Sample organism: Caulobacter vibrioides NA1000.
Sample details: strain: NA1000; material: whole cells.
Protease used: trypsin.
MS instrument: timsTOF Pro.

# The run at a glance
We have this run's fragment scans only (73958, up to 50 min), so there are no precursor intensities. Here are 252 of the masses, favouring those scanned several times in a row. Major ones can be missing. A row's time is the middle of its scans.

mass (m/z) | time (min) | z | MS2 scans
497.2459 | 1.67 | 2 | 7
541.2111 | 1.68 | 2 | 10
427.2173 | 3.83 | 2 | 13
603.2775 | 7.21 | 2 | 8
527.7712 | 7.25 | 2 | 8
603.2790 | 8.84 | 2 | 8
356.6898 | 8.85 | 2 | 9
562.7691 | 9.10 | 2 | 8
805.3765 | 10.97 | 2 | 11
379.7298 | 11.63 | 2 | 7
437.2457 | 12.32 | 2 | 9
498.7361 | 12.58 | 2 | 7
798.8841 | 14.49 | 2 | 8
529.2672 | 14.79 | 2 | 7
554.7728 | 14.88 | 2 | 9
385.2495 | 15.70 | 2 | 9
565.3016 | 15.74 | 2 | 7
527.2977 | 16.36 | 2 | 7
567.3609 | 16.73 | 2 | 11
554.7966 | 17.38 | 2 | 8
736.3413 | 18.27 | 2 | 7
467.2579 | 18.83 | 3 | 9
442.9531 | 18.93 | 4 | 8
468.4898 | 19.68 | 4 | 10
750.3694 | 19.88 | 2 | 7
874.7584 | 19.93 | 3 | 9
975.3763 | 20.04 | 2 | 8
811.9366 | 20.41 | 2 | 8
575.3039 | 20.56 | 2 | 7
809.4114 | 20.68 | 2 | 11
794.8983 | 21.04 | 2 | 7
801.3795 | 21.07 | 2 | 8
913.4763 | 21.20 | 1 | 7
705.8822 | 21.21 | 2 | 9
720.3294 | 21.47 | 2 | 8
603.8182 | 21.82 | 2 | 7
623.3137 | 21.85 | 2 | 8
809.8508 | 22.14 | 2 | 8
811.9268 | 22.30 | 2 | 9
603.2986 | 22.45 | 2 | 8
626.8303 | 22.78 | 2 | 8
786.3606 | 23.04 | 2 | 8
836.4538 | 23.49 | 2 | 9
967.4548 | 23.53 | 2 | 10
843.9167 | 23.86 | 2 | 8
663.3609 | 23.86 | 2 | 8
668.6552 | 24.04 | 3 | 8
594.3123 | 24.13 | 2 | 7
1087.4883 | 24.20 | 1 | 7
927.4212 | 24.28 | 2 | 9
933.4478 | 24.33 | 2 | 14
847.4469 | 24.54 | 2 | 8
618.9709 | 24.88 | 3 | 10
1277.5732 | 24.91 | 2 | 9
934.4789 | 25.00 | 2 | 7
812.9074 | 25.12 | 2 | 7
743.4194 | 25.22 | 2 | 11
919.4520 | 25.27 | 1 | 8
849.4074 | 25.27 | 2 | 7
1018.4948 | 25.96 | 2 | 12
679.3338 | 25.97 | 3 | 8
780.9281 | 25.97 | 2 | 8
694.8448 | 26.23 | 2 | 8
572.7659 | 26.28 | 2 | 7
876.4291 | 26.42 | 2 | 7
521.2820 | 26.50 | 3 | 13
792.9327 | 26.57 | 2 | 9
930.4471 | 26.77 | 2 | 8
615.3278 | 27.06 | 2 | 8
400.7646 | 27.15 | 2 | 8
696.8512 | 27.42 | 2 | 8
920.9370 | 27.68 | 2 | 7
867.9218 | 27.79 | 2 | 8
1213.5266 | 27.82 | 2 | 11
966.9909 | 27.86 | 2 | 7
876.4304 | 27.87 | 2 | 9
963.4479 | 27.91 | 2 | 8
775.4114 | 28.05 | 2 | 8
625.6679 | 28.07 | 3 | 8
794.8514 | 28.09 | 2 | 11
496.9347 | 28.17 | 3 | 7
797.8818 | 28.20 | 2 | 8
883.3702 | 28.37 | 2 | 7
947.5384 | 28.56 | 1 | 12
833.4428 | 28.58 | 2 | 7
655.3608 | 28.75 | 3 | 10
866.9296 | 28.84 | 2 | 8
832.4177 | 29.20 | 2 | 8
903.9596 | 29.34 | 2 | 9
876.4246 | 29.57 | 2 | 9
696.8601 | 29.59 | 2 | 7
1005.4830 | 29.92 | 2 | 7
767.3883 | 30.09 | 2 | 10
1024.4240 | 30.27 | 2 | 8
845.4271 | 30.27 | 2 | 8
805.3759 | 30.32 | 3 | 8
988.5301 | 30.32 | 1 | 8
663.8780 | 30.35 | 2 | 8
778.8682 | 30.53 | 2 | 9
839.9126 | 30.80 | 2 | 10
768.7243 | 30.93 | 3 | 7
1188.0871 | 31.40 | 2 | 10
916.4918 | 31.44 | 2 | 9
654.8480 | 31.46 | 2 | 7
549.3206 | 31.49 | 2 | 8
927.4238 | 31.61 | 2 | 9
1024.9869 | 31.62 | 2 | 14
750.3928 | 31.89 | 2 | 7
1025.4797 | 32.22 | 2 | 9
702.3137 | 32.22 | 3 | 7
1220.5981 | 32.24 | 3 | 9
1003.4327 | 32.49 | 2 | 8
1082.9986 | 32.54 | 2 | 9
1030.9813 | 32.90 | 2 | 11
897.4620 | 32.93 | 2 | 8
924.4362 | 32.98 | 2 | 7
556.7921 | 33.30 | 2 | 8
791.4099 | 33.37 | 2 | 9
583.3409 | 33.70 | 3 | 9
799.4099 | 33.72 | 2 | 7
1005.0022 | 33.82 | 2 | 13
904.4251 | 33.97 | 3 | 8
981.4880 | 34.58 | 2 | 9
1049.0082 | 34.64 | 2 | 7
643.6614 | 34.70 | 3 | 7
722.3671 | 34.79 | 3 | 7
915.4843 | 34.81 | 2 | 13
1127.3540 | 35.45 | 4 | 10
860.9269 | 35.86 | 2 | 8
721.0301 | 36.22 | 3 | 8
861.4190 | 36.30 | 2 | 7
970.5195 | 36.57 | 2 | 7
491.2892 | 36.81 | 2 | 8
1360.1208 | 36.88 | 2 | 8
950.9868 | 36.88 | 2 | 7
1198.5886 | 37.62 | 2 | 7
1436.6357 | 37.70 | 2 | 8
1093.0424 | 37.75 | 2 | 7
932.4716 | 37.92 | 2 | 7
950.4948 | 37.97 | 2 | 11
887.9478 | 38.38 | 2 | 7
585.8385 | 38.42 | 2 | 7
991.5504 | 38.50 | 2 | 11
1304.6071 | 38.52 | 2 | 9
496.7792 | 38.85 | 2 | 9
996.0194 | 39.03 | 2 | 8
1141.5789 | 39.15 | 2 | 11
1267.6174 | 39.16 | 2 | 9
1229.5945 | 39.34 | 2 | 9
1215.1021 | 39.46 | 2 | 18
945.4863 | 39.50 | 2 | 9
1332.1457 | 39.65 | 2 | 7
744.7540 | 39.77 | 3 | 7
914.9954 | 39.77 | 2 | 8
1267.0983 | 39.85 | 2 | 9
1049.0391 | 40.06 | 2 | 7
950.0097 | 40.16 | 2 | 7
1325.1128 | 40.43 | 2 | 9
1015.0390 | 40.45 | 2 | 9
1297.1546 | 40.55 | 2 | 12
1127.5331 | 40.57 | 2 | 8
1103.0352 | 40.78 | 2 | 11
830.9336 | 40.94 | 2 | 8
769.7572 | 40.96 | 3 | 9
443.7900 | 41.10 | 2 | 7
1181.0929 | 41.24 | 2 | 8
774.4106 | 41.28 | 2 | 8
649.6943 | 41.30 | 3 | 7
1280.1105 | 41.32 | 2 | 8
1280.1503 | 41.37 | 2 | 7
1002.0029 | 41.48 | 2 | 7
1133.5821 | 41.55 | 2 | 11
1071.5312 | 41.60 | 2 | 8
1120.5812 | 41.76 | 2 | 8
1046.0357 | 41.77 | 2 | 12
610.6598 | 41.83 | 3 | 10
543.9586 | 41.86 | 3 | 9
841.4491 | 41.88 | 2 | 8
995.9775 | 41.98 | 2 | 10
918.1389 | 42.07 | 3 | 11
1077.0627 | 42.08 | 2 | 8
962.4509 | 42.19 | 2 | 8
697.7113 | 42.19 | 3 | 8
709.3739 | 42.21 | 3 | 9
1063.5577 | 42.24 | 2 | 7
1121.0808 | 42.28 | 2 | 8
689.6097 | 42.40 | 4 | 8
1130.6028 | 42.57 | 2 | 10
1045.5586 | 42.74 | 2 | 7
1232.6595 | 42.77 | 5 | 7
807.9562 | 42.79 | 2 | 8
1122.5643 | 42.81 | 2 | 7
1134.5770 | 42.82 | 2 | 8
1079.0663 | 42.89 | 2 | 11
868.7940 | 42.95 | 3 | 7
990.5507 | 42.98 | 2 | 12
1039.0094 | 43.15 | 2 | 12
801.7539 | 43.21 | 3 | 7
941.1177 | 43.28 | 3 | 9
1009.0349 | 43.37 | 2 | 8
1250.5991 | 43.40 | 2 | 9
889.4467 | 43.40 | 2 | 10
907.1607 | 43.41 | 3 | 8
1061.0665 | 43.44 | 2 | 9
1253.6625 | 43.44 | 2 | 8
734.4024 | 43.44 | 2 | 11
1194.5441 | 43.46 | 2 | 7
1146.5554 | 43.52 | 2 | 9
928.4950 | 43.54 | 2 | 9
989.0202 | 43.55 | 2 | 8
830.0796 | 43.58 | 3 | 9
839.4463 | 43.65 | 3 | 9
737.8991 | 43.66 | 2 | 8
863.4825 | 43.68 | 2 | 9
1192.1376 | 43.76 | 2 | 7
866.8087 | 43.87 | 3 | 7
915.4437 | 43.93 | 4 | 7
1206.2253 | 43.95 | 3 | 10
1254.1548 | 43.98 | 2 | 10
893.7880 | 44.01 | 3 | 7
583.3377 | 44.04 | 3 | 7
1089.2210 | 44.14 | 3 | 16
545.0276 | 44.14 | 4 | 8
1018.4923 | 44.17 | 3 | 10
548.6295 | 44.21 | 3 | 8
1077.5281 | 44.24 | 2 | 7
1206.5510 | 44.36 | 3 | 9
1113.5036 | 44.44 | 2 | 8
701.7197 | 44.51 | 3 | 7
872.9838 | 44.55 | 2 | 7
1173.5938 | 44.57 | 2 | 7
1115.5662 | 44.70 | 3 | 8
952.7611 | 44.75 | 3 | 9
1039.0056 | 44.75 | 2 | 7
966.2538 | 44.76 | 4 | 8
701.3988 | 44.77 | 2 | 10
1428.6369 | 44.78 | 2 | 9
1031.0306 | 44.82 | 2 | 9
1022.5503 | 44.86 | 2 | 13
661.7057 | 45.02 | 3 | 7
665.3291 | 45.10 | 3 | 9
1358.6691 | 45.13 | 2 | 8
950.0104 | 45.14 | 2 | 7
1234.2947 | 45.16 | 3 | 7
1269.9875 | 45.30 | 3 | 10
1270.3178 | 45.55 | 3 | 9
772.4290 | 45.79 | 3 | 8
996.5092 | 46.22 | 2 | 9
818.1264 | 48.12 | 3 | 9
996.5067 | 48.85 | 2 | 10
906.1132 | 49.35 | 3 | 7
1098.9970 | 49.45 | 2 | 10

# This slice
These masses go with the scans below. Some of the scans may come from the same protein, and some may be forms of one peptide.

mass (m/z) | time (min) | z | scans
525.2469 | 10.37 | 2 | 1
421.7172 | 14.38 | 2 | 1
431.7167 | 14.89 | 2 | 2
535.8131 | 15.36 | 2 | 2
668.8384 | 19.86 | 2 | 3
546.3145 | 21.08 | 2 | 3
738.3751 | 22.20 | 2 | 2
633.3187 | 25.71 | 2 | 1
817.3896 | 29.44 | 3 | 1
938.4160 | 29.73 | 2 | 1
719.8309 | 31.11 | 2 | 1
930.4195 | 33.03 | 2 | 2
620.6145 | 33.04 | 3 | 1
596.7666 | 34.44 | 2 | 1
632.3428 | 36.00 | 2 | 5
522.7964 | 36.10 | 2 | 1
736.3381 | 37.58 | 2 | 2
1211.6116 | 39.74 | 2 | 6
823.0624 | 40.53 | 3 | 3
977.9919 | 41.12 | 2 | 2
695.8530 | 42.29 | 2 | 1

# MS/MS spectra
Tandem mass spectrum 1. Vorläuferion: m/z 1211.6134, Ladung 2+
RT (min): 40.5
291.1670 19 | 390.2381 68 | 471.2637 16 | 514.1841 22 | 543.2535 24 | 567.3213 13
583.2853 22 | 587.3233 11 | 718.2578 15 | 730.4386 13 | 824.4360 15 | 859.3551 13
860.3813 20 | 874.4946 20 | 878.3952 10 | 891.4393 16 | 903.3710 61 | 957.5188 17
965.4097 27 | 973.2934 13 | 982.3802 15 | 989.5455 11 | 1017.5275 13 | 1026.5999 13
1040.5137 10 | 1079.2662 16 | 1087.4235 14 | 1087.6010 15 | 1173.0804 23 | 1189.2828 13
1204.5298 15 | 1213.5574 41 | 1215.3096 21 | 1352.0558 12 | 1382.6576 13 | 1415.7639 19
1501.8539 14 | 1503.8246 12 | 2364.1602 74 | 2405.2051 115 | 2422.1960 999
Ion assignments: 291.1670 is y3 +GSK; 390.2381 is y4 +V; 730.4386 is y7 +QVI; 874.4946 is y9 +GS; 1087.6010 is y11 +VN; 718.2578 is b7-NH3; 903.3710 is b9-H2O; 2422.1960 is p
Rank 1: FGTAENDSVSDIVVNGSQVIVGSK 60%

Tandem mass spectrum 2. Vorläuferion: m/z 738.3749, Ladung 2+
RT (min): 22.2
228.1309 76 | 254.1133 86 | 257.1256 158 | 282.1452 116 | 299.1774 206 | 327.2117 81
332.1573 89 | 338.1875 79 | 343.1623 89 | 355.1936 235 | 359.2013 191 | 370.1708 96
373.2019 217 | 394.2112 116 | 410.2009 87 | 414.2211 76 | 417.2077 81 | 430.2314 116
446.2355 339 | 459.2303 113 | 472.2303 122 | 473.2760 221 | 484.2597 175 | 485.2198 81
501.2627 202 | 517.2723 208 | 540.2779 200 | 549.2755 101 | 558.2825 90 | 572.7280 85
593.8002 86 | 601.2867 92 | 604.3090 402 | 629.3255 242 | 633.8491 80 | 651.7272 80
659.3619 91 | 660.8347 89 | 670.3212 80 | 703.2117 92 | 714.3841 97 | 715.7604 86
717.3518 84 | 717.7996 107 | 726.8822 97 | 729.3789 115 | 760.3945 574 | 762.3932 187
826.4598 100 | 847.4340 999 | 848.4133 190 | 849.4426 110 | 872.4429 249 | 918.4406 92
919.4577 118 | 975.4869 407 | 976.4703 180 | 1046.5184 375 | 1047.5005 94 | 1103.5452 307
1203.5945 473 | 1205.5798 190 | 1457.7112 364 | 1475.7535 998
Ion assignments: 359.2013 is y3 +PSR; 446.2355 is y4 +S; 517.2723 is y5 +A; 604.3090 is y6 +S; 760.3945 is y8 +GV; 847.4340 is y9 +S; 975.4869 is y11 +GA; 1046.5184 is y12 +A; 1103.5452 is y13 +G; 373.2019 is b4; 430.2314 is b5 +G; 501.2627 is b6 +A; 558.2825 is b7 +G; 629.3255 is b8 +A; 872.4429 is b11 +SGV; 593.8002 is y14-H2O^2+; 355.1936 is b4-H2O; 540.2779 is b7-H2O; 729.3789 is p-H2O^2+; 1475.7535 is p; 257.1256 is int GAGA; 343.1623 is int SASP
Rank 1: TGLTGAGASGVSASPSR 99%

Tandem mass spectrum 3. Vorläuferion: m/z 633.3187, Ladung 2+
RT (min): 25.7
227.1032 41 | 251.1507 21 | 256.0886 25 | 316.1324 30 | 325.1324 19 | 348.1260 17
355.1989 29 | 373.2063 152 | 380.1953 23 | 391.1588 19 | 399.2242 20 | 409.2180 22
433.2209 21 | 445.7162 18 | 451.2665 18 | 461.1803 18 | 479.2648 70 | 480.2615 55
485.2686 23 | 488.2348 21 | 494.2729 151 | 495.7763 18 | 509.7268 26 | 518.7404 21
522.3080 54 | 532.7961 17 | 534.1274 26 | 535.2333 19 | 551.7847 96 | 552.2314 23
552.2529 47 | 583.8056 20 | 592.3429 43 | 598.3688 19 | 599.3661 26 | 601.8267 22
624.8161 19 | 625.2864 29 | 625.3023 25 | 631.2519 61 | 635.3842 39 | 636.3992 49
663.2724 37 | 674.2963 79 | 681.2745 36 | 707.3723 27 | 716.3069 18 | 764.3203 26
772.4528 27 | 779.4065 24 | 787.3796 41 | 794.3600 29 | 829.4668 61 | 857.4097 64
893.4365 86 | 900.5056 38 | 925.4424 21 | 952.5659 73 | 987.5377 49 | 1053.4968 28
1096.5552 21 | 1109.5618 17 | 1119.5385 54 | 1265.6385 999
Ion assignments: 409.2180 is y3 +YAR; 522.3080 is y4 +L; 635.3842 is y5 +L; 772.4528 is y6 +H; 829.4668 is y7 +G; 900.5056 is y8 +A; 987.5377 is y9 +S; 494.2729 is y9^2+; 551.7847 is y10^2+ +D; 631.2519 is b6; 316.1324 is b6^2+; 857.4097 is b8 +LL; 485.2686 is y9-H2O^2+; 624.8161 is p-NH3^2+
Rank 1: YDSAGHLLYAR 99%

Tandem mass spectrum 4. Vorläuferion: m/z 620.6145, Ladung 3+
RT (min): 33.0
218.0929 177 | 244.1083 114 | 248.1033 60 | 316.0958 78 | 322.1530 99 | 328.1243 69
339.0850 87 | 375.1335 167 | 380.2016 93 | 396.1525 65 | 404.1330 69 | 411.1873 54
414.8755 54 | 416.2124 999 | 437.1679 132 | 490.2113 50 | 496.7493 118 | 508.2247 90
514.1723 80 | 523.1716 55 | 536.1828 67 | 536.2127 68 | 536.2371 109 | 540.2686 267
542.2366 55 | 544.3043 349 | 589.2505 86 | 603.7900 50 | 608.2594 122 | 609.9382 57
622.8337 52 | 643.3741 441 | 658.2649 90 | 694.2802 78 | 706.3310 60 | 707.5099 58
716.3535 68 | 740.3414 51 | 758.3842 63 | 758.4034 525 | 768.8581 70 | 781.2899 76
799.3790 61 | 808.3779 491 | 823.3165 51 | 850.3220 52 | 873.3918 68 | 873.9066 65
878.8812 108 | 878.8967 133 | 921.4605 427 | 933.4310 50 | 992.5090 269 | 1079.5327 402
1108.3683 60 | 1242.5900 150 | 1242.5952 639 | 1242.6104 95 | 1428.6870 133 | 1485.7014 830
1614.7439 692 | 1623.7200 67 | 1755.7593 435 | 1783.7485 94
Ion assignments: 416.2124 is y4; 544.3043 is y5 +K; 643.3741 is y6 +V; 758.4034 is y7 +D; 921.4605 is y8 +Y; 992.5090 is y9 +A; 496.7493 is y9^2+; 1079.5327 is y10 +S; 540.2686 is y10^2+; 1242.5952 is y11 +Y; 1428.6870 is y12 +W; 1485.7014 is y13 +G; 1614.7439 is y14 +E; 873.3918 is y15^2+ +M; 375.1335 is b3 +NME; 781.2899 is b6 +GWY; 706.3310 is y12-NH3^2+; 850.3220 is b7-H2O; 218.0929 is a2; 244.1083 is int GW; 437.1679 is int SAYD; 536.2127 is int EGWY
Rank 1: NMEGWYSAYDVKPGDK 99%

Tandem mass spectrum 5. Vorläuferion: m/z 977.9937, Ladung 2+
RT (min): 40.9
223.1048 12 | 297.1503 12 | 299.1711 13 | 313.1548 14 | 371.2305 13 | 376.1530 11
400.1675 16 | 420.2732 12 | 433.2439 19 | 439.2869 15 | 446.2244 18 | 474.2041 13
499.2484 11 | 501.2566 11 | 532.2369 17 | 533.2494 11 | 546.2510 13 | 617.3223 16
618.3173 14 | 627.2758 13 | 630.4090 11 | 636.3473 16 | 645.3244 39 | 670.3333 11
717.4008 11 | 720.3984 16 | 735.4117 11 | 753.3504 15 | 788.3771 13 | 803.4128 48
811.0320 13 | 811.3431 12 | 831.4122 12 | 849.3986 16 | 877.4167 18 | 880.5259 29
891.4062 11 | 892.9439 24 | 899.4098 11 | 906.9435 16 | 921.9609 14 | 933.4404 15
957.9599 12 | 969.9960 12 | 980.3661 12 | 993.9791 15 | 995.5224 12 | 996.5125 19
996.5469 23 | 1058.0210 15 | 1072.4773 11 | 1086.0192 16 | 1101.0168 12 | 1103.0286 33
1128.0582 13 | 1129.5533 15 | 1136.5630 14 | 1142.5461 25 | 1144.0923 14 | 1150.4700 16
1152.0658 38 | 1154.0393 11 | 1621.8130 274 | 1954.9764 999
Ion assignments: 630.4090 is y5; 880.5259 is y7 +YS; 995.5224 is y8 +D; 1621.8130 is y13; 892.9439 is y14^2+ +Y; 546.2510 is b5; 645.3244 is b6 +V; 831.4122 is b7 +W; 371.2305 is y3-H2O; 803.4128 is a7; 1954.9764 is p
Rank 1: IGYPDVWEDYSKLEIK 99%

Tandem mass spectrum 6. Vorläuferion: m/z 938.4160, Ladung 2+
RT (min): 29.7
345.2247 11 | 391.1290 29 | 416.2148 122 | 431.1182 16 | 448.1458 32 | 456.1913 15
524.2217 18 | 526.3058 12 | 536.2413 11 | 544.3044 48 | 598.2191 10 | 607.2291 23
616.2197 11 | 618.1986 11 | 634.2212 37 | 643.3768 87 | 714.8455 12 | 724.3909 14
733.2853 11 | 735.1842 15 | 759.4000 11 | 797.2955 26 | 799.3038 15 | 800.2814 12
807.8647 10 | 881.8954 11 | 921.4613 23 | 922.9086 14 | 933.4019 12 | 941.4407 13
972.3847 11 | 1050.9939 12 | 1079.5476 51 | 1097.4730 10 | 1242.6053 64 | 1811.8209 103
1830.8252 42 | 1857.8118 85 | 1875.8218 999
Against scan 4, this peptide measures about 16.00 Da heavier. Shared peaks include scan 4's y4, y5, y6, y8, y10 and y11. Shifted by that mass: that scan's b3 to 391.1290, b6 to 797.2955.
Ion assignments: 416.2148 is y4; 544.3044 is y5 +K; 643.3768 is y6 +V; 921.4613 is y8 +YD; 1079.5476 is y10 +SA; 1242.6053 is y11 +Y; 714.8455 is y12^2+ +W; 807.8647 is y14^2+ +EG; 391.1290 is b3 +NM(+15.99)E; 448.1458 is b4 +G; 634.2212 is b5 +W; 797.2955 is b6 +Y; 526.3058 is y5-H2O; 431.1182 is b4-NH3; 616.2197 is b5-H2O; 1875.8218 is p
Rank 1: NM(+15.99)EGWYSAYDVKPGDK 99%

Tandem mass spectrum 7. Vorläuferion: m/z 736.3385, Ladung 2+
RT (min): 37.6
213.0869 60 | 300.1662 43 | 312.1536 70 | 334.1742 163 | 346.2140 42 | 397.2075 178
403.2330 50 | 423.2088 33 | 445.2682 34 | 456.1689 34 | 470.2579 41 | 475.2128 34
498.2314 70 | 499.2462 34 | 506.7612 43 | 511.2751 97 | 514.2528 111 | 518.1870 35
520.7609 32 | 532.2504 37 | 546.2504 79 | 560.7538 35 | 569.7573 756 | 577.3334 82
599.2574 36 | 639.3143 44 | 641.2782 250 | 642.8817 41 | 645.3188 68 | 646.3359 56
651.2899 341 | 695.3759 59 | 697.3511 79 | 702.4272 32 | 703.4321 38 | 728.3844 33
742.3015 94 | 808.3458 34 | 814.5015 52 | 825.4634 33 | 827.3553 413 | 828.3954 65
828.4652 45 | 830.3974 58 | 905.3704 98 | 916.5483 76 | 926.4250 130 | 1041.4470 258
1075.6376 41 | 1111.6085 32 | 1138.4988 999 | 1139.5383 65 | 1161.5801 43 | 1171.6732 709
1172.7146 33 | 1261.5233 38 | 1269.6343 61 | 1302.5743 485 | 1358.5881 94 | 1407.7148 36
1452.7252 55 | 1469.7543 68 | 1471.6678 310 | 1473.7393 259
Against scan 5, this peptide measures about 483.31 Da lighter. Recurring here: that scan's b5 and b6. Moved by the same mass, divided by the ion's charge: that scan's y7 to 397.2075 (y3 here), y13 to 1138.4988 (y9 here), y14^2+ to 651.2899 (y10^2+ here).
Ion assignments: 397.2075 is y3 +YSK; 641.2782 is y5 +ED; 827.3553 is y6 +W; 926.4250 is y7 +V; 1041.4470 is y8 +D; 1138.4988 is y9 +P; 569.7573 is y9^2+; 651.2899 is y10^2+ +Y; 1358.5881 is y11 +G; 334.1742 is b3 +IGY; 546.2504 is b5 +PD; 645.3188 is b6 +V; 560.7538 is y9-H2O^2+; 1471.6678 is p; 213.0869 is int PD; 312.1536 is int PDV; 498.2314 is int PDVW; 742.3015 is int PDVWED
Rank 1: IGYPDVWEDYSK 99%

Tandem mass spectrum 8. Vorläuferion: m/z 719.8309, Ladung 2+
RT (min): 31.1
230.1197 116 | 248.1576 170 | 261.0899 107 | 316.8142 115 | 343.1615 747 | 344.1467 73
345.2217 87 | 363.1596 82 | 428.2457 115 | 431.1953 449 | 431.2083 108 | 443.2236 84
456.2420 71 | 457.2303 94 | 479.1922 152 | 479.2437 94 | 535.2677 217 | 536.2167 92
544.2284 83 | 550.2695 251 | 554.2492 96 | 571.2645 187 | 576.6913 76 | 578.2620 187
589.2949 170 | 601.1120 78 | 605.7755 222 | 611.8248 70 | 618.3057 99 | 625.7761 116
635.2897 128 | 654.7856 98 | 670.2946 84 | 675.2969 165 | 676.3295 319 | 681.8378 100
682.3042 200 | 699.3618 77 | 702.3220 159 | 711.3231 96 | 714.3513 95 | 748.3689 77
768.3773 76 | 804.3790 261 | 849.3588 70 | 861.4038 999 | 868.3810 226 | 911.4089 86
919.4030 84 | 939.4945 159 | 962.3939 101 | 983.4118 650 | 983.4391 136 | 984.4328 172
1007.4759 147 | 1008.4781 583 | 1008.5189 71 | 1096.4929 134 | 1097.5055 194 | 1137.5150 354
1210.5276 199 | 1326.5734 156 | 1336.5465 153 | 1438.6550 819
Ion assignments: 248.1576 is y2 +TK; 535.2677 is y5 +SAE; 682.3042 is y6 +M(+15.99); 868.3810 is y7 +W; 983.4118 is y8 +D; 1096.4929 is y9 +L; 1210.5276 is y10 +N; 605.7755 is y10^2+; 343.1615 is b3 +IDN; 456.2420 is b4 +L; 571.2645 is b5 +D; 431.2083 is y4-NH3; 618.3057 is y6-CH4SO; 804.3790 is y7-CH4SO; 919.4030 is y8-CH4SO; 654.7856 is y11-NH3^2+; 554.2492 is b5-NH3; 428.2457 is a4; 711.3231 is p-NH3^2+
Rank 1: IDNLDWM(+15.99)SAETK 99%

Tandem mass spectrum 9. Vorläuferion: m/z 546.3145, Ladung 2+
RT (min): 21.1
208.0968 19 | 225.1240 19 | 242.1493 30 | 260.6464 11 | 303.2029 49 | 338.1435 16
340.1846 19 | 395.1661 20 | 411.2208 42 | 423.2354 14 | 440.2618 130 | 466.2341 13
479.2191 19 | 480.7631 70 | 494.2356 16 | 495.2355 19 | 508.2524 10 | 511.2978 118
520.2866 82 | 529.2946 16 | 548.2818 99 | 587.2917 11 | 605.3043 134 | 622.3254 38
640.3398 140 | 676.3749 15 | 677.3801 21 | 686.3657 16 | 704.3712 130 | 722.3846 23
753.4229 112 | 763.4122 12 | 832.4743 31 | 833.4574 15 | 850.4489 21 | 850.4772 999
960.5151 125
Ion assignments: 303.2029 is y3 +GVK; 440.2618 is y4 +H; 511.2978 is y5 +A; 640.3398 is y6 +E; 753.4229 is y7 +L; 850.4772 is y8 +P; 242.1493 is b2 +LQ; 423.2354 is y4-NH3; 622.3254 is y6-H2O; 833.4574 is y8-NH3; 480.7631 is y9-H2O^2+; 225.1240 is b2-NH3; 338.1435 is int EAH; 340.1846 is int PLE; 395.1661 is int EAHG; 411.2208 is int PLEA; 548.2818 is int PLEAH; 605.3043 is int PLEAHG
Rank 1: LQPLEAHGVK 99%

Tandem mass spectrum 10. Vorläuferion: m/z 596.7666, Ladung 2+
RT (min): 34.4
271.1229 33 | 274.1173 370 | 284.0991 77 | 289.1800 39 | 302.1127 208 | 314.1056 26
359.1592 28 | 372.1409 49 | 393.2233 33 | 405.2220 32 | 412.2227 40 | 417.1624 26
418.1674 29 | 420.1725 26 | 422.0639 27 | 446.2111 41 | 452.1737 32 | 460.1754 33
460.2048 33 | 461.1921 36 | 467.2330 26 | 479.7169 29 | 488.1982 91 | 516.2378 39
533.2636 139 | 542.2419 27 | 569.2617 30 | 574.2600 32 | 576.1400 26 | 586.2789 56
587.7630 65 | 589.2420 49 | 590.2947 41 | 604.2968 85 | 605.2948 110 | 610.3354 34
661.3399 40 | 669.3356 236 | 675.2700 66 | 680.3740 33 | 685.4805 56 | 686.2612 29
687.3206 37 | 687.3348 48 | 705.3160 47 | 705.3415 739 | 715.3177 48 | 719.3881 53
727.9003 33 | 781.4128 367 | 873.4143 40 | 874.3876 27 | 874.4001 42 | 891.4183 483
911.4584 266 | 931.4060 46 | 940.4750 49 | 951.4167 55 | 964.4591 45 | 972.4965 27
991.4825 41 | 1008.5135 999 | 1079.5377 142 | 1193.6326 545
Ion assignments: 533.2636 is y5; 604.2968 is y6 +A; 705.3415 is y7 +T; 891.4183 is y8 +W; 446.2111 is y8^2+; 302.1127 is b2 +DW; 488.1982 is b3 +W; 589.2420 is b4 +T; 516.2378 is y5-NH3; 586.2789 is y6-H2O; 687.3348 is y7-H2O; 873.4143 is y8-H2O; 874.4001 is y8-NH3; 284.0991 is b2-H2O; 274.1173 is a2; 460.2048 is a3; 587.7630 is p-H2O^2+; 417.1624 is int TAED
Rank 1: DWWTAEDAAK 90%
Likely interfering peptide: GKPEIFEAFR/2 at m/z 597.32, with 393.2233 is y3; 412.2227 is b4; 669.3356 is y5; 911.4584 is y7; 1008.5135 is y8

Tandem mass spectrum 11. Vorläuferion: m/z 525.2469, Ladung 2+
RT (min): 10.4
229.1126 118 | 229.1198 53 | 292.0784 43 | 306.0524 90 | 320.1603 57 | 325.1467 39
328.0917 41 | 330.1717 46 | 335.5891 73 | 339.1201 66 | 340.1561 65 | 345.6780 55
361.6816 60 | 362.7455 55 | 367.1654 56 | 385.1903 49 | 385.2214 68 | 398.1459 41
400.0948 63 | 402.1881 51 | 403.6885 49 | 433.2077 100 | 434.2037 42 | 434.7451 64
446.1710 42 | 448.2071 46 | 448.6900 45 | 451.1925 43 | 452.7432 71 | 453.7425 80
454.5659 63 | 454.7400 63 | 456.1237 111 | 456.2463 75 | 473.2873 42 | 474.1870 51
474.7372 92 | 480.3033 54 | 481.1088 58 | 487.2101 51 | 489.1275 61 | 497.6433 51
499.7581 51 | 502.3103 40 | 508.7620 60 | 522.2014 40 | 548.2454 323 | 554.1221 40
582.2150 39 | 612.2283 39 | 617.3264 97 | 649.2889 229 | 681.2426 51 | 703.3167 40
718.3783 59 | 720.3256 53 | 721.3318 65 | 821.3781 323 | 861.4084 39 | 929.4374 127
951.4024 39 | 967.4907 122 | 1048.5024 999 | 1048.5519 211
Ion assignments: 433.2077 is y4; 548.2454 is y5 +N(+0.98); 649.2889 is y6 +T; 325.1467 is y6^2+; 720.3256 is y7 +A; 821.3781 is y8 +T; 229.1198 is b2 +VE; 330.1717 is b3 +T; 402.1881 is y8-H2O^2+
Rank 1: VETATN(+0.98)GNSR 80%; else VETATNGN(+0.98)SR 10%

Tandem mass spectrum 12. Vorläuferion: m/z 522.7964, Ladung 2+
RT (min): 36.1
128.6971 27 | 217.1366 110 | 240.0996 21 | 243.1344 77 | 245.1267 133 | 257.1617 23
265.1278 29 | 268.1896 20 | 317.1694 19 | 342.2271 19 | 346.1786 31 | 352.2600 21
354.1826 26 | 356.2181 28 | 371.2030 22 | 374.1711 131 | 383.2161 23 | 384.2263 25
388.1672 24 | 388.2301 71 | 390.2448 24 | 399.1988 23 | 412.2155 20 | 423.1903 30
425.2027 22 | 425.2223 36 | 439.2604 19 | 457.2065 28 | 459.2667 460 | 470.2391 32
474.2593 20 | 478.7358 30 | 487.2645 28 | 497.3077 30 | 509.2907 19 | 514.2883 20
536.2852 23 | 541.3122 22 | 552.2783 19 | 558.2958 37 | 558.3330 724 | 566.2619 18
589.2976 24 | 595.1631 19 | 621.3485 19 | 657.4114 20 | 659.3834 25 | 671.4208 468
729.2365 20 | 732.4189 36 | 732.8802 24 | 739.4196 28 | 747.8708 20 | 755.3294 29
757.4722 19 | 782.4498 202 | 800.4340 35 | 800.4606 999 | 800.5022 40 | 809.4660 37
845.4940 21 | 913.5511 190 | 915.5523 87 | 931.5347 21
Ion assignments: 388.2301 is y3 +NVR; 459.2667 is y4 +A; 558.3330 is y5 +V; 671.4208 is y6 +L; 800.4606 is y7 +E; 913.5511 is y8 +L; 374.1711 is b3 +MLE; 487.2645 is b4 +L; 257.1617 is y2-NH3; 371.2030 is y3-NH3; 541.3122 is y5-NH3; 782.4498 is y7-H2O; 217.1366 is a2; 346.1786 is a3; 514.2883 is p-NH3^2+; 243.1344 is int LE; 356.2181 is int LEL; 384.2263 is int VANV
Rank 1: MLELVANVR 99%

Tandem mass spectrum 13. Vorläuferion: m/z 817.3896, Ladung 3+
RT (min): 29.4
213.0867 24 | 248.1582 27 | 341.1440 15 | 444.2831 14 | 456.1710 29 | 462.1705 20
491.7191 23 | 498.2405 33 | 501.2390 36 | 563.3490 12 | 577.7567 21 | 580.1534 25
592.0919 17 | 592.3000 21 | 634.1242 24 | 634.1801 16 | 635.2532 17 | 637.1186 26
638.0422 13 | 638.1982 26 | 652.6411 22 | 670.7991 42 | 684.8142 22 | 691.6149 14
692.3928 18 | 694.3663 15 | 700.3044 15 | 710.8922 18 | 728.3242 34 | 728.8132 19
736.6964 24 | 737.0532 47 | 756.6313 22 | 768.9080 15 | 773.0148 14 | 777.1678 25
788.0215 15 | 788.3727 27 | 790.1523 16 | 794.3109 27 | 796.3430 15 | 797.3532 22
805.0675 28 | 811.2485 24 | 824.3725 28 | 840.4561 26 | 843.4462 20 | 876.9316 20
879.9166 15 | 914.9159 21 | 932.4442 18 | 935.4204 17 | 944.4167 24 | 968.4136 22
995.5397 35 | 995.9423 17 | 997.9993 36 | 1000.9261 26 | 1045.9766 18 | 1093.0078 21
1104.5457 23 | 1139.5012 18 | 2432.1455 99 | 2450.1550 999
Ion assignments: 248.1582 is y2 +TK; 563.3490 is y5 +TTL; 692.3928 is y6 +E; 995.5397 is y9 +GVF; 997.9993 is y18^2+; 341.1440 is b4; 456.1710 is b5 +D; 796.3430 is b8 +PDK; 498.2405 is b10^2+ +KA; 670.7991 is b13^2+ +ETD; 728.3242 is b14^2+ +D; 944.4167 is b18^2+; 444.2831 is y4-H2O; 797.3532 is b16-H2O^2+; 935.4204 is b18-H2O^2+; 1093.0078 is b21-H2O^2+; 2450.1550 is p
Rank 1: AGDPDPDKKAETDDGVFETTLTK 90%

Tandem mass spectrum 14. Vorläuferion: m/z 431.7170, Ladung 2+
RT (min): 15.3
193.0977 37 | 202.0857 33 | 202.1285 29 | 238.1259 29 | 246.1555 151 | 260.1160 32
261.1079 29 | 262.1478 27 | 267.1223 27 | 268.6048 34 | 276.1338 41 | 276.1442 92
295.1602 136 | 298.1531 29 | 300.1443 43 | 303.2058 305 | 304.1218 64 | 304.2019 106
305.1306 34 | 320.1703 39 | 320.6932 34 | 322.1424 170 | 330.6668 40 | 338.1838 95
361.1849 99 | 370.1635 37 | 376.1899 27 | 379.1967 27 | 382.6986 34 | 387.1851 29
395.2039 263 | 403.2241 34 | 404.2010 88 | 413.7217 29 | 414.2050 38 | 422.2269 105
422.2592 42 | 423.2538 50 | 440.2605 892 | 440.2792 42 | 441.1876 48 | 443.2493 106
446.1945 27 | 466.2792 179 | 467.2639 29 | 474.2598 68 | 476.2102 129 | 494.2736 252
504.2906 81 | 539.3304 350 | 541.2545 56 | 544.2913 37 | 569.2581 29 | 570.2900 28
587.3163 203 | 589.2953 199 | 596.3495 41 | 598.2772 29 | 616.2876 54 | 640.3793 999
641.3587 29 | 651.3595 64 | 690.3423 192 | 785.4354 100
Ion assignments: 246.1555 is y2 +AR; 361.1849 is y3 +D; 476.2102 is y4 +D; 589.2953 is y5 +L; 690.3423 is y6 +T
Rank 1: TATLDDAR 90%
Likely interfering peptide: GYTVHGVK/2 at m/z 430.74, with 303.2058 is y3; 322.1424 is b3; 440.2605 is y4; 539.3304 is y5; 640.3793 is y6

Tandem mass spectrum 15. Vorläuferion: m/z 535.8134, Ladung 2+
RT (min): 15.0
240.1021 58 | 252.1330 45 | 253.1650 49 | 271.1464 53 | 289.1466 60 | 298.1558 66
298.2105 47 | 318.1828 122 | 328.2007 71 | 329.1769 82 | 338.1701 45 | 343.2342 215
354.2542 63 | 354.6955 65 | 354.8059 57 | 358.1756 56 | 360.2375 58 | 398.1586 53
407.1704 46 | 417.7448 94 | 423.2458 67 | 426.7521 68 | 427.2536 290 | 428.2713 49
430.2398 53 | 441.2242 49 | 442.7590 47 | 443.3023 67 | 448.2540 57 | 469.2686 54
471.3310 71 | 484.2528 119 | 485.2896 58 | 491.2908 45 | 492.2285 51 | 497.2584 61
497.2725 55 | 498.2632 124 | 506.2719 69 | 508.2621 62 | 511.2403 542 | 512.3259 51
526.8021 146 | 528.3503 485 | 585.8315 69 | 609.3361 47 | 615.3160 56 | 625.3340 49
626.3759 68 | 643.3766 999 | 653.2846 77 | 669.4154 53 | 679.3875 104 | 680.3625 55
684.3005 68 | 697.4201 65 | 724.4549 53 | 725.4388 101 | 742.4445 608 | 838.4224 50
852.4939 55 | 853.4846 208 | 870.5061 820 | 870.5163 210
Ion assignments: 343.2342 is y3 +PVK; 471.3310 is y4 +K; 528.3503 is y5 +G; 643.3766 is y6 +N(+0.98); 742.4445 is y7 +V; 870.5061 is y8 +Q; 485.2896 is y9^2+ +V; 853.4846 is y8-NH3
Rank 1: TVQVN(+0.98)GKPVK 99%

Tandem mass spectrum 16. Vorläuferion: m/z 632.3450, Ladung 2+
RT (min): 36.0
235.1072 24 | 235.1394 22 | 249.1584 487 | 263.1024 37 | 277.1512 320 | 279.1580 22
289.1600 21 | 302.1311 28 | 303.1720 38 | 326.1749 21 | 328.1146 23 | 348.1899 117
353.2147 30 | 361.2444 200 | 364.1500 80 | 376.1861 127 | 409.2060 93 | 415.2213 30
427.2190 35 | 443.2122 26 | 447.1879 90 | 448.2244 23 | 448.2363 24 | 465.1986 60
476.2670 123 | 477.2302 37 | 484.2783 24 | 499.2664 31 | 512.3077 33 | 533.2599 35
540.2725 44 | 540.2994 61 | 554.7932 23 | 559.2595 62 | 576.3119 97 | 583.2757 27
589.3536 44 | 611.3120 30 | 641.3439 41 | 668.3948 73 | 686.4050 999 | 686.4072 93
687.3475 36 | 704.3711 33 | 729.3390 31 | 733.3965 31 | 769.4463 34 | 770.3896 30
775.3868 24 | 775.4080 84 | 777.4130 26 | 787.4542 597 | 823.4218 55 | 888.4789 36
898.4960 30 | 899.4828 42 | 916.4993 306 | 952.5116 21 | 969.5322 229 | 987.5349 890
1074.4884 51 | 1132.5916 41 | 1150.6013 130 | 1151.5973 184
Ion assignments: 361.2444 is y3 +TLK; 476.2670 is y4 +D; 589.3536 is y5 +L; 686.4072 is y6 +P; 787.4542 is y7 +T; 916.4993 is y8 +E; 987.5349 is y9 +A; 1150.6013 is y10 +Y; 277.1512 is b2 +IY; 348.1899 is b3 +A; 477.2302 is b4 +E; 668.3948 is y6-H2O; 769.4463 is y7-H2O; 898.4960 is y8-H2O; 899.4828 is y8-NH3; 969.5322 is y9-H2O; 1132.5916 is y10-H2O; 249.1584 is a2; 235.1072 is int YA; 364.1500 is int YAE; 427.2190 is int TPLD; 465.1986 is int YAET; 540.2994 is int PLDTL; 1151.5973 is y10 13C
Rank 1: IYAETPLDTLK 99%
Likely interfering peptide: DFLIAQGVSSAR/2 at m/z 632.34, with 263.1024 is b2; 376.1861 is b3; 576.3119 is y6; 704.3711 is y7; 775.4080 is y8

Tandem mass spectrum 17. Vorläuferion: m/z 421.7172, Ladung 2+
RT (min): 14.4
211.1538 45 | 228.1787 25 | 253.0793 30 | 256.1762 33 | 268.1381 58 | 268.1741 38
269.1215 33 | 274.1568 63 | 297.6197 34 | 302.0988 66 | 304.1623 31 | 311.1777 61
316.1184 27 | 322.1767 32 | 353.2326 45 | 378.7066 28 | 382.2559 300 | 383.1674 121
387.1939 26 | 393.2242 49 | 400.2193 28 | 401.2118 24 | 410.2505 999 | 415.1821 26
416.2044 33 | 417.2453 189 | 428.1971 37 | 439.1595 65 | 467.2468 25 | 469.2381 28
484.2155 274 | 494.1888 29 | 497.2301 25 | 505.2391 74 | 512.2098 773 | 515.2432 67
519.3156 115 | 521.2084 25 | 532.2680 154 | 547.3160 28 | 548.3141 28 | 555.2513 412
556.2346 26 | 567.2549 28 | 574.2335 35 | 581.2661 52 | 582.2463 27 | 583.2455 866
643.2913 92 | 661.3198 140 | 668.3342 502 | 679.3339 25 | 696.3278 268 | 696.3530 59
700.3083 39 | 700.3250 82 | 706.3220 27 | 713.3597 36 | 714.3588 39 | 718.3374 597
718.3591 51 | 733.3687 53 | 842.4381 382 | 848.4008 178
Ion assignments: 268.1381 is b2 +(-17.03)-QR; 383.1674 is b3 +D; 512.2098 is b4 +E; 583.2455 is b5 +A; 696.3278 is b6 +L; 484.2155 is a4; 555.2513 is a5; 668.3342 is a6; 842.4381 is p
Rank 1: (-17.03)-QRDEALK 75%
Likely interfering peptide: RVPGHGEDLER/3 at m/z 422.22, with 256.1762 is b2; 304.1623 is y2; 410.2505 is b4; 417.2453 is y3; 532.2680 is y4; 718.3374 is y6; 733.3687 is b7; 848.4008 is b8

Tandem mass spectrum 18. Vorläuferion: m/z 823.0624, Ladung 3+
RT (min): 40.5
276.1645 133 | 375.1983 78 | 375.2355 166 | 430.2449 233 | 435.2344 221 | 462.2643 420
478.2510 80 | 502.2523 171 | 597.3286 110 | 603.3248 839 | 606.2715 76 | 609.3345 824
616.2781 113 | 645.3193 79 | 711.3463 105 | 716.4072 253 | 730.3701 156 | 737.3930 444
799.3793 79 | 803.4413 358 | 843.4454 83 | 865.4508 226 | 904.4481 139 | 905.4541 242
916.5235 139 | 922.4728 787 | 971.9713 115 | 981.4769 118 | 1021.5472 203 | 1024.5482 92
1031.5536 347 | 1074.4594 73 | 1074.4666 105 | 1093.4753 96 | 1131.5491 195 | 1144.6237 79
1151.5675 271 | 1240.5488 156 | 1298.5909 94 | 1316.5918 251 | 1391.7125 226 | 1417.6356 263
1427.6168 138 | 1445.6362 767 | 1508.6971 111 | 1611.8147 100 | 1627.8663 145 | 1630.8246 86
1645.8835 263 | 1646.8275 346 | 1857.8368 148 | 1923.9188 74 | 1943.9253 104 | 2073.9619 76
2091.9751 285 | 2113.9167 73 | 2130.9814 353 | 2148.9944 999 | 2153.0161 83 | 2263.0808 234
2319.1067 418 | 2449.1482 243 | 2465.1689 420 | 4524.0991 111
Ion assignments: 276.1645 is y2 +TR; 375.2355 is y3 +V; 462.2643 is y4 +S; 609.3345 is y5 +F; 737.3930 is y6 +Q; 865.4508 is y7 +Q; 922.4728 is y8 +G; 1021.5472 is y9 +V; 1630.8246 is y14; 2148.9944 is y19; 1131.5491 is y20^2+ +I; 2319.1067 is y21 +G; 375.1983 is b4; 1074.4666 is b10; 1316.5918 is b12 +LE; 1445.6362 is b13 +E; 1857.8368 is b17; 904.4481 is y8-H2O; 905.4541 is y8-NH3; 1943.9253 is y17-NH3; 971.9713 is y17-H2O^2+; 2130.9814 is y19-H2O; 1298.5909 is b12-H2O; 1427.6168 is b13-H2O; 1417.6356 is a13
Rank 1: FGIGMNTDHTLEEVGQQFSVTR via the M+1 peak 90%
Likely interfering peptide: LASETLDLSLPAPYR/2 at m/z 823.44, with 435.2344 is y3; 502.2523 is b5; 603.3248 is y5; 716.4072 is y6; 803.4413 is y7; 843.4454 is b8; 916.5235 is y8; 1031.5536 is y9

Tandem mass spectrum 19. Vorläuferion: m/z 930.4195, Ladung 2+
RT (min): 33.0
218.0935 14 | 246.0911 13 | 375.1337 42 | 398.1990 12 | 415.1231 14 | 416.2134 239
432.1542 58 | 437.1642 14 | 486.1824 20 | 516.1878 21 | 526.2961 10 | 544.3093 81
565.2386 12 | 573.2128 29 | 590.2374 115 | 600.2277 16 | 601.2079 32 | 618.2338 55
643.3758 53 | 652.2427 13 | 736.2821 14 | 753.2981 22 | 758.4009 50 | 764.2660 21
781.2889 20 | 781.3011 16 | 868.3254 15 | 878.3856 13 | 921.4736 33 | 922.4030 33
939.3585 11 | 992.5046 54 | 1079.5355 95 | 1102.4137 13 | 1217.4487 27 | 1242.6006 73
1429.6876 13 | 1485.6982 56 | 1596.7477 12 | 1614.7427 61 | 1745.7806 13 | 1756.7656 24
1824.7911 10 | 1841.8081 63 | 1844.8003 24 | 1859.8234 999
Same neutral mass as scan 4, in a different charge state and at about the same time. Shared peaks include that scan's y6, y7, y8, y9, y10, y11, y13 and y14.
Ion assignments: 416.2134 is y4; 544.3093 is y5 +K; 643.3758 is y6 +V; 758.4009 is y7 +D; 921.4736 is y8 +Y; 992.5046 is y9 +A; 1079.5355 is y10 +S; 1242.6006 is y11 +Y; 1485.6982 is y13 +GW; 1614.7427 is y14 +E; 1745.7806 is y15 +M; 246.0911 is b2 +NM; 375.1337 is b3 +E; 432.1542 is b4 +G; 618.2338 is b5 +W; 781.3011 is b6 +Y; 868.3254 is b7 +S; 939.3585 is b8 +A; 1217.4487 is b10 +YD; 398.1990 is y4-H2O; 526.2961 is y5-H2O; 1596.7477 is y14-H2O; 415.1231 is b4-NH3; 600.2277 is b5-H2O; 601.2079 is b5-NH3; 764.2660 is b6-NH3; 218.0935 is a2; 590.2374 is a5; 753.2981 is a6; 1859.8234 is p; 437.1642 is int SAYD
Rank 1: NMEGWYSAYDVKPGDK 99%

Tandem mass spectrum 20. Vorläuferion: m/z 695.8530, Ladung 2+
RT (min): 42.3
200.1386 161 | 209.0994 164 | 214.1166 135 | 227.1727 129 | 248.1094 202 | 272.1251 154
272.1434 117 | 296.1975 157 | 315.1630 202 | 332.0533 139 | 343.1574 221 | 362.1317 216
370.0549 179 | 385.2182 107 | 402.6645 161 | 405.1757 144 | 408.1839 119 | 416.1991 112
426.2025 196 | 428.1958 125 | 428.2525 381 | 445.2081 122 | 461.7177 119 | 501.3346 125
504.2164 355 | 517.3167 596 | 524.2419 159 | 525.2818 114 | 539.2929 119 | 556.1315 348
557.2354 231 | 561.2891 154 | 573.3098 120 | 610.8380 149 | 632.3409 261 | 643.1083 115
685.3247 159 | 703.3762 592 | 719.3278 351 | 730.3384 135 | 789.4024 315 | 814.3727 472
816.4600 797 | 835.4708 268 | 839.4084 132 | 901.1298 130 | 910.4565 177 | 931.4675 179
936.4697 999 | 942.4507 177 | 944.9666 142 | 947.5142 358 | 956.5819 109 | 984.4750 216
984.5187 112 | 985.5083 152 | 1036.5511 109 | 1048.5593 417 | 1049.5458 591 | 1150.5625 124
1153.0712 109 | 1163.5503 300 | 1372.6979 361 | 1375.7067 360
Ion assignments: 517.3167 is y4; 632.3409 is y5 +D; 703.3762 is y6 +A; 816.4600 is y7 +L; 947.5142 is y8 +M; 1048.5593 is y9 +T; 214.1166 is b3 +AAA; 343.1574 is b4 +E; 200.1386 is y2-H2O; 426.2025 is b5-H2O; 557.2354 is b6-H2O; 272.1251 is int AAE
Rank 1: AAAETMLADWIAK 99%

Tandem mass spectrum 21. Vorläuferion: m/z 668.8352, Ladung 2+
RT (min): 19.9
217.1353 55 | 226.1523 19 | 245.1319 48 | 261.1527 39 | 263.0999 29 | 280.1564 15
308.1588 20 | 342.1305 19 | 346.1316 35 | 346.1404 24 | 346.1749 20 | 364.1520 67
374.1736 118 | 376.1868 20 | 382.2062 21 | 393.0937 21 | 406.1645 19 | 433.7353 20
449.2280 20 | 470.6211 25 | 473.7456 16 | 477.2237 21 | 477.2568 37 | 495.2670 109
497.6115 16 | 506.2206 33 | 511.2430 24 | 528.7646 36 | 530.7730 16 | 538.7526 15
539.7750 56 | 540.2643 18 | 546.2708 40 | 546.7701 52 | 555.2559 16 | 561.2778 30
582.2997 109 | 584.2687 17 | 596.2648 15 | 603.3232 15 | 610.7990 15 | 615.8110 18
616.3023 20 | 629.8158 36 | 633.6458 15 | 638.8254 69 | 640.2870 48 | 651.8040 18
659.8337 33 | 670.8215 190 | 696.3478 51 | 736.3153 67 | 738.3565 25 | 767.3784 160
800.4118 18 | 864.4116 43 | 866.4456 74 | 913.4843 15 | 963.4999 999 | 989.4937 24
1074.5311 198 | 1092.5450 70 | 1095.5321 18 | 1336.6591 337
Ion assignments: 261.1527 is y3 +GGK; 495.2670 is y5 +PH; 582.2997 is y6 +S; 696.3478 is y7 +N; 767.3784 is y8 +A; 866.4456 is y9 +V; 963.4999 is y10 +P; 1092.5450 is y11 +E; 546.7701 is y11^2+; 603.3232 is y12^2+ +L; 245.1319 is b2 +ML; 374.1736 is b3 +E; 473.7456 is y10-NH3^2+; 1074.5311 is y11-H2O; 738.3565 is b7-NH3; 217.1353 is a2; 346.1749 is a3; 659.8337 is p-H2O^2+; 1336.6591 is p; 382.2062 is int PVAN
Rank 1: MLEPVANSPHGGK 99%

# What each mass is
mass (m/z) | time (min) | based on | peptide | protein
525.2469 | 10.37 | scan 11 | VETATN(+0.98)GNSR (site uncertain) | flaEY
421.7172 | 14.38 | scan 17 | (-17.03)-QRDEALK (uncertain) | Zinc metalloprotease (A0A0H3CCN8), if the peptide is right
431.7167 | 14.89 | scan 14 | TATLDDAR | Iron-sulfur cluster carrier protein (A0A0H3CBE0)
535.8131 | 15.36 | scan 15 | TVQVN(+0.98)GKPVK | flaEY
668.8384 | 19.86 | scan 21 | MLEPVANSPHGGK | MA superfamily peptidase (A0A0H3C5N3)
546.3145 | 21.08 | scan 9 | LQPLEAHGVK | Iron-sulfur cluster carrier protein (A0A0H3CBE0)
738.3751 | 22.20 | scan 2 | TGLTGAGASGVSASPSR | flaEY
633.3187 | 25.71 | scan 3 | YDSAGHLLYAR | flaEY
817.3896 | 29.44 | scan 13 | AGDPDPDKKAETDDGVFETTLTK | flaEY
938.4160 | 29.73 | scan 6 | NM(+15.99)EGWYSAYDVKPGDK | Zinc metalloprotease (A0A0H3CCN8)
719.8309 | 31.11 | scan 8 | IDNLDWM(+15.99)SAETK | Zinc metalloprotease (A0A0H3CCN8)
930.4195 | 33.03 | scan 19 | NMEGWYSAYDVKPGDK | Zinc metalloprotease (A0A0H3CCN8)
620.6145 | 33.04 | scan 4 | NMEGWYSAYDVKPGDK | Zinc metalloprotease (A0A0H3CCN8)
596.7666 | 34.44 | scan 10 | DWWTAEDAAK | Zinc metalloprotease (A0A0H3CCN8)
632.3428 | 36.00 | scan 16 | IYAETPLDTLK | Zinc metalloprotease (A0A0H3CCN8)
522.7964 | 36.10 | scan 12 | MLELVANVR | Zinc metalloprotease (A0A0H3CCN8)
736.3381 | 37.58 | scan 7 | IGYPDVWEDYSK | Zinc metalloprotease (A0A0H3CCN8)
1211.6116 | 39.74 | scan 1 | FGTAENDSVSDIVVNGSQVIVGSK (uncertain) | flaEY, if the peptide is right
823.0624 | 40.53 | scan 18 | FGIGMNTDHTLEEVGQQFSVTR via the M+1 peak | rpoD
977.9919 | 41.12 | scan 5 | IGYPDVWEDYSKLEIK | Zinc metalloprotease (A0A0H3CCN8)
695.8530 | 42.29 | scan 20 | AAAETMLADWIAK | MA superfamily peptidase (A0A0H3C5N3)

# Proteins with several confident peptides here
- Scans 2, 3, 11, 13 and 15: 5 peptides of Regulatory protein FlaEY (flaEY, P15345). These scans cover residues 17-33, 242-251, 288-310, 384-394 and 810-819 of its 954 residues. Scan 1 may belong here too.
- Scans 4, 5, 6, 7, 8, 10, 12, 16 and 19: 7 peptides of Zinc metalloprotease (CCNA_03619, A0A0H3CCN8). These scans cover residues 324-334, 407-415, 422-433, 447-462, 564-573 and 679-694 of its 706 residues. Scan 17 may belong here too.
- Scans 9 and 14: 2 peptides of Iron-sulfur cluster carrier protein (CCNA_02180, A0A0H3CBE0). These scans cover residues 2-9 and 177-186 of its 366 residues.
- Scans 20 and 21: 2 peptides of MA superfamily peptidase (CCNA_01121, A0A0H3C5N3). These scans cover residues 350-362 and 471-483 of its 504 residues.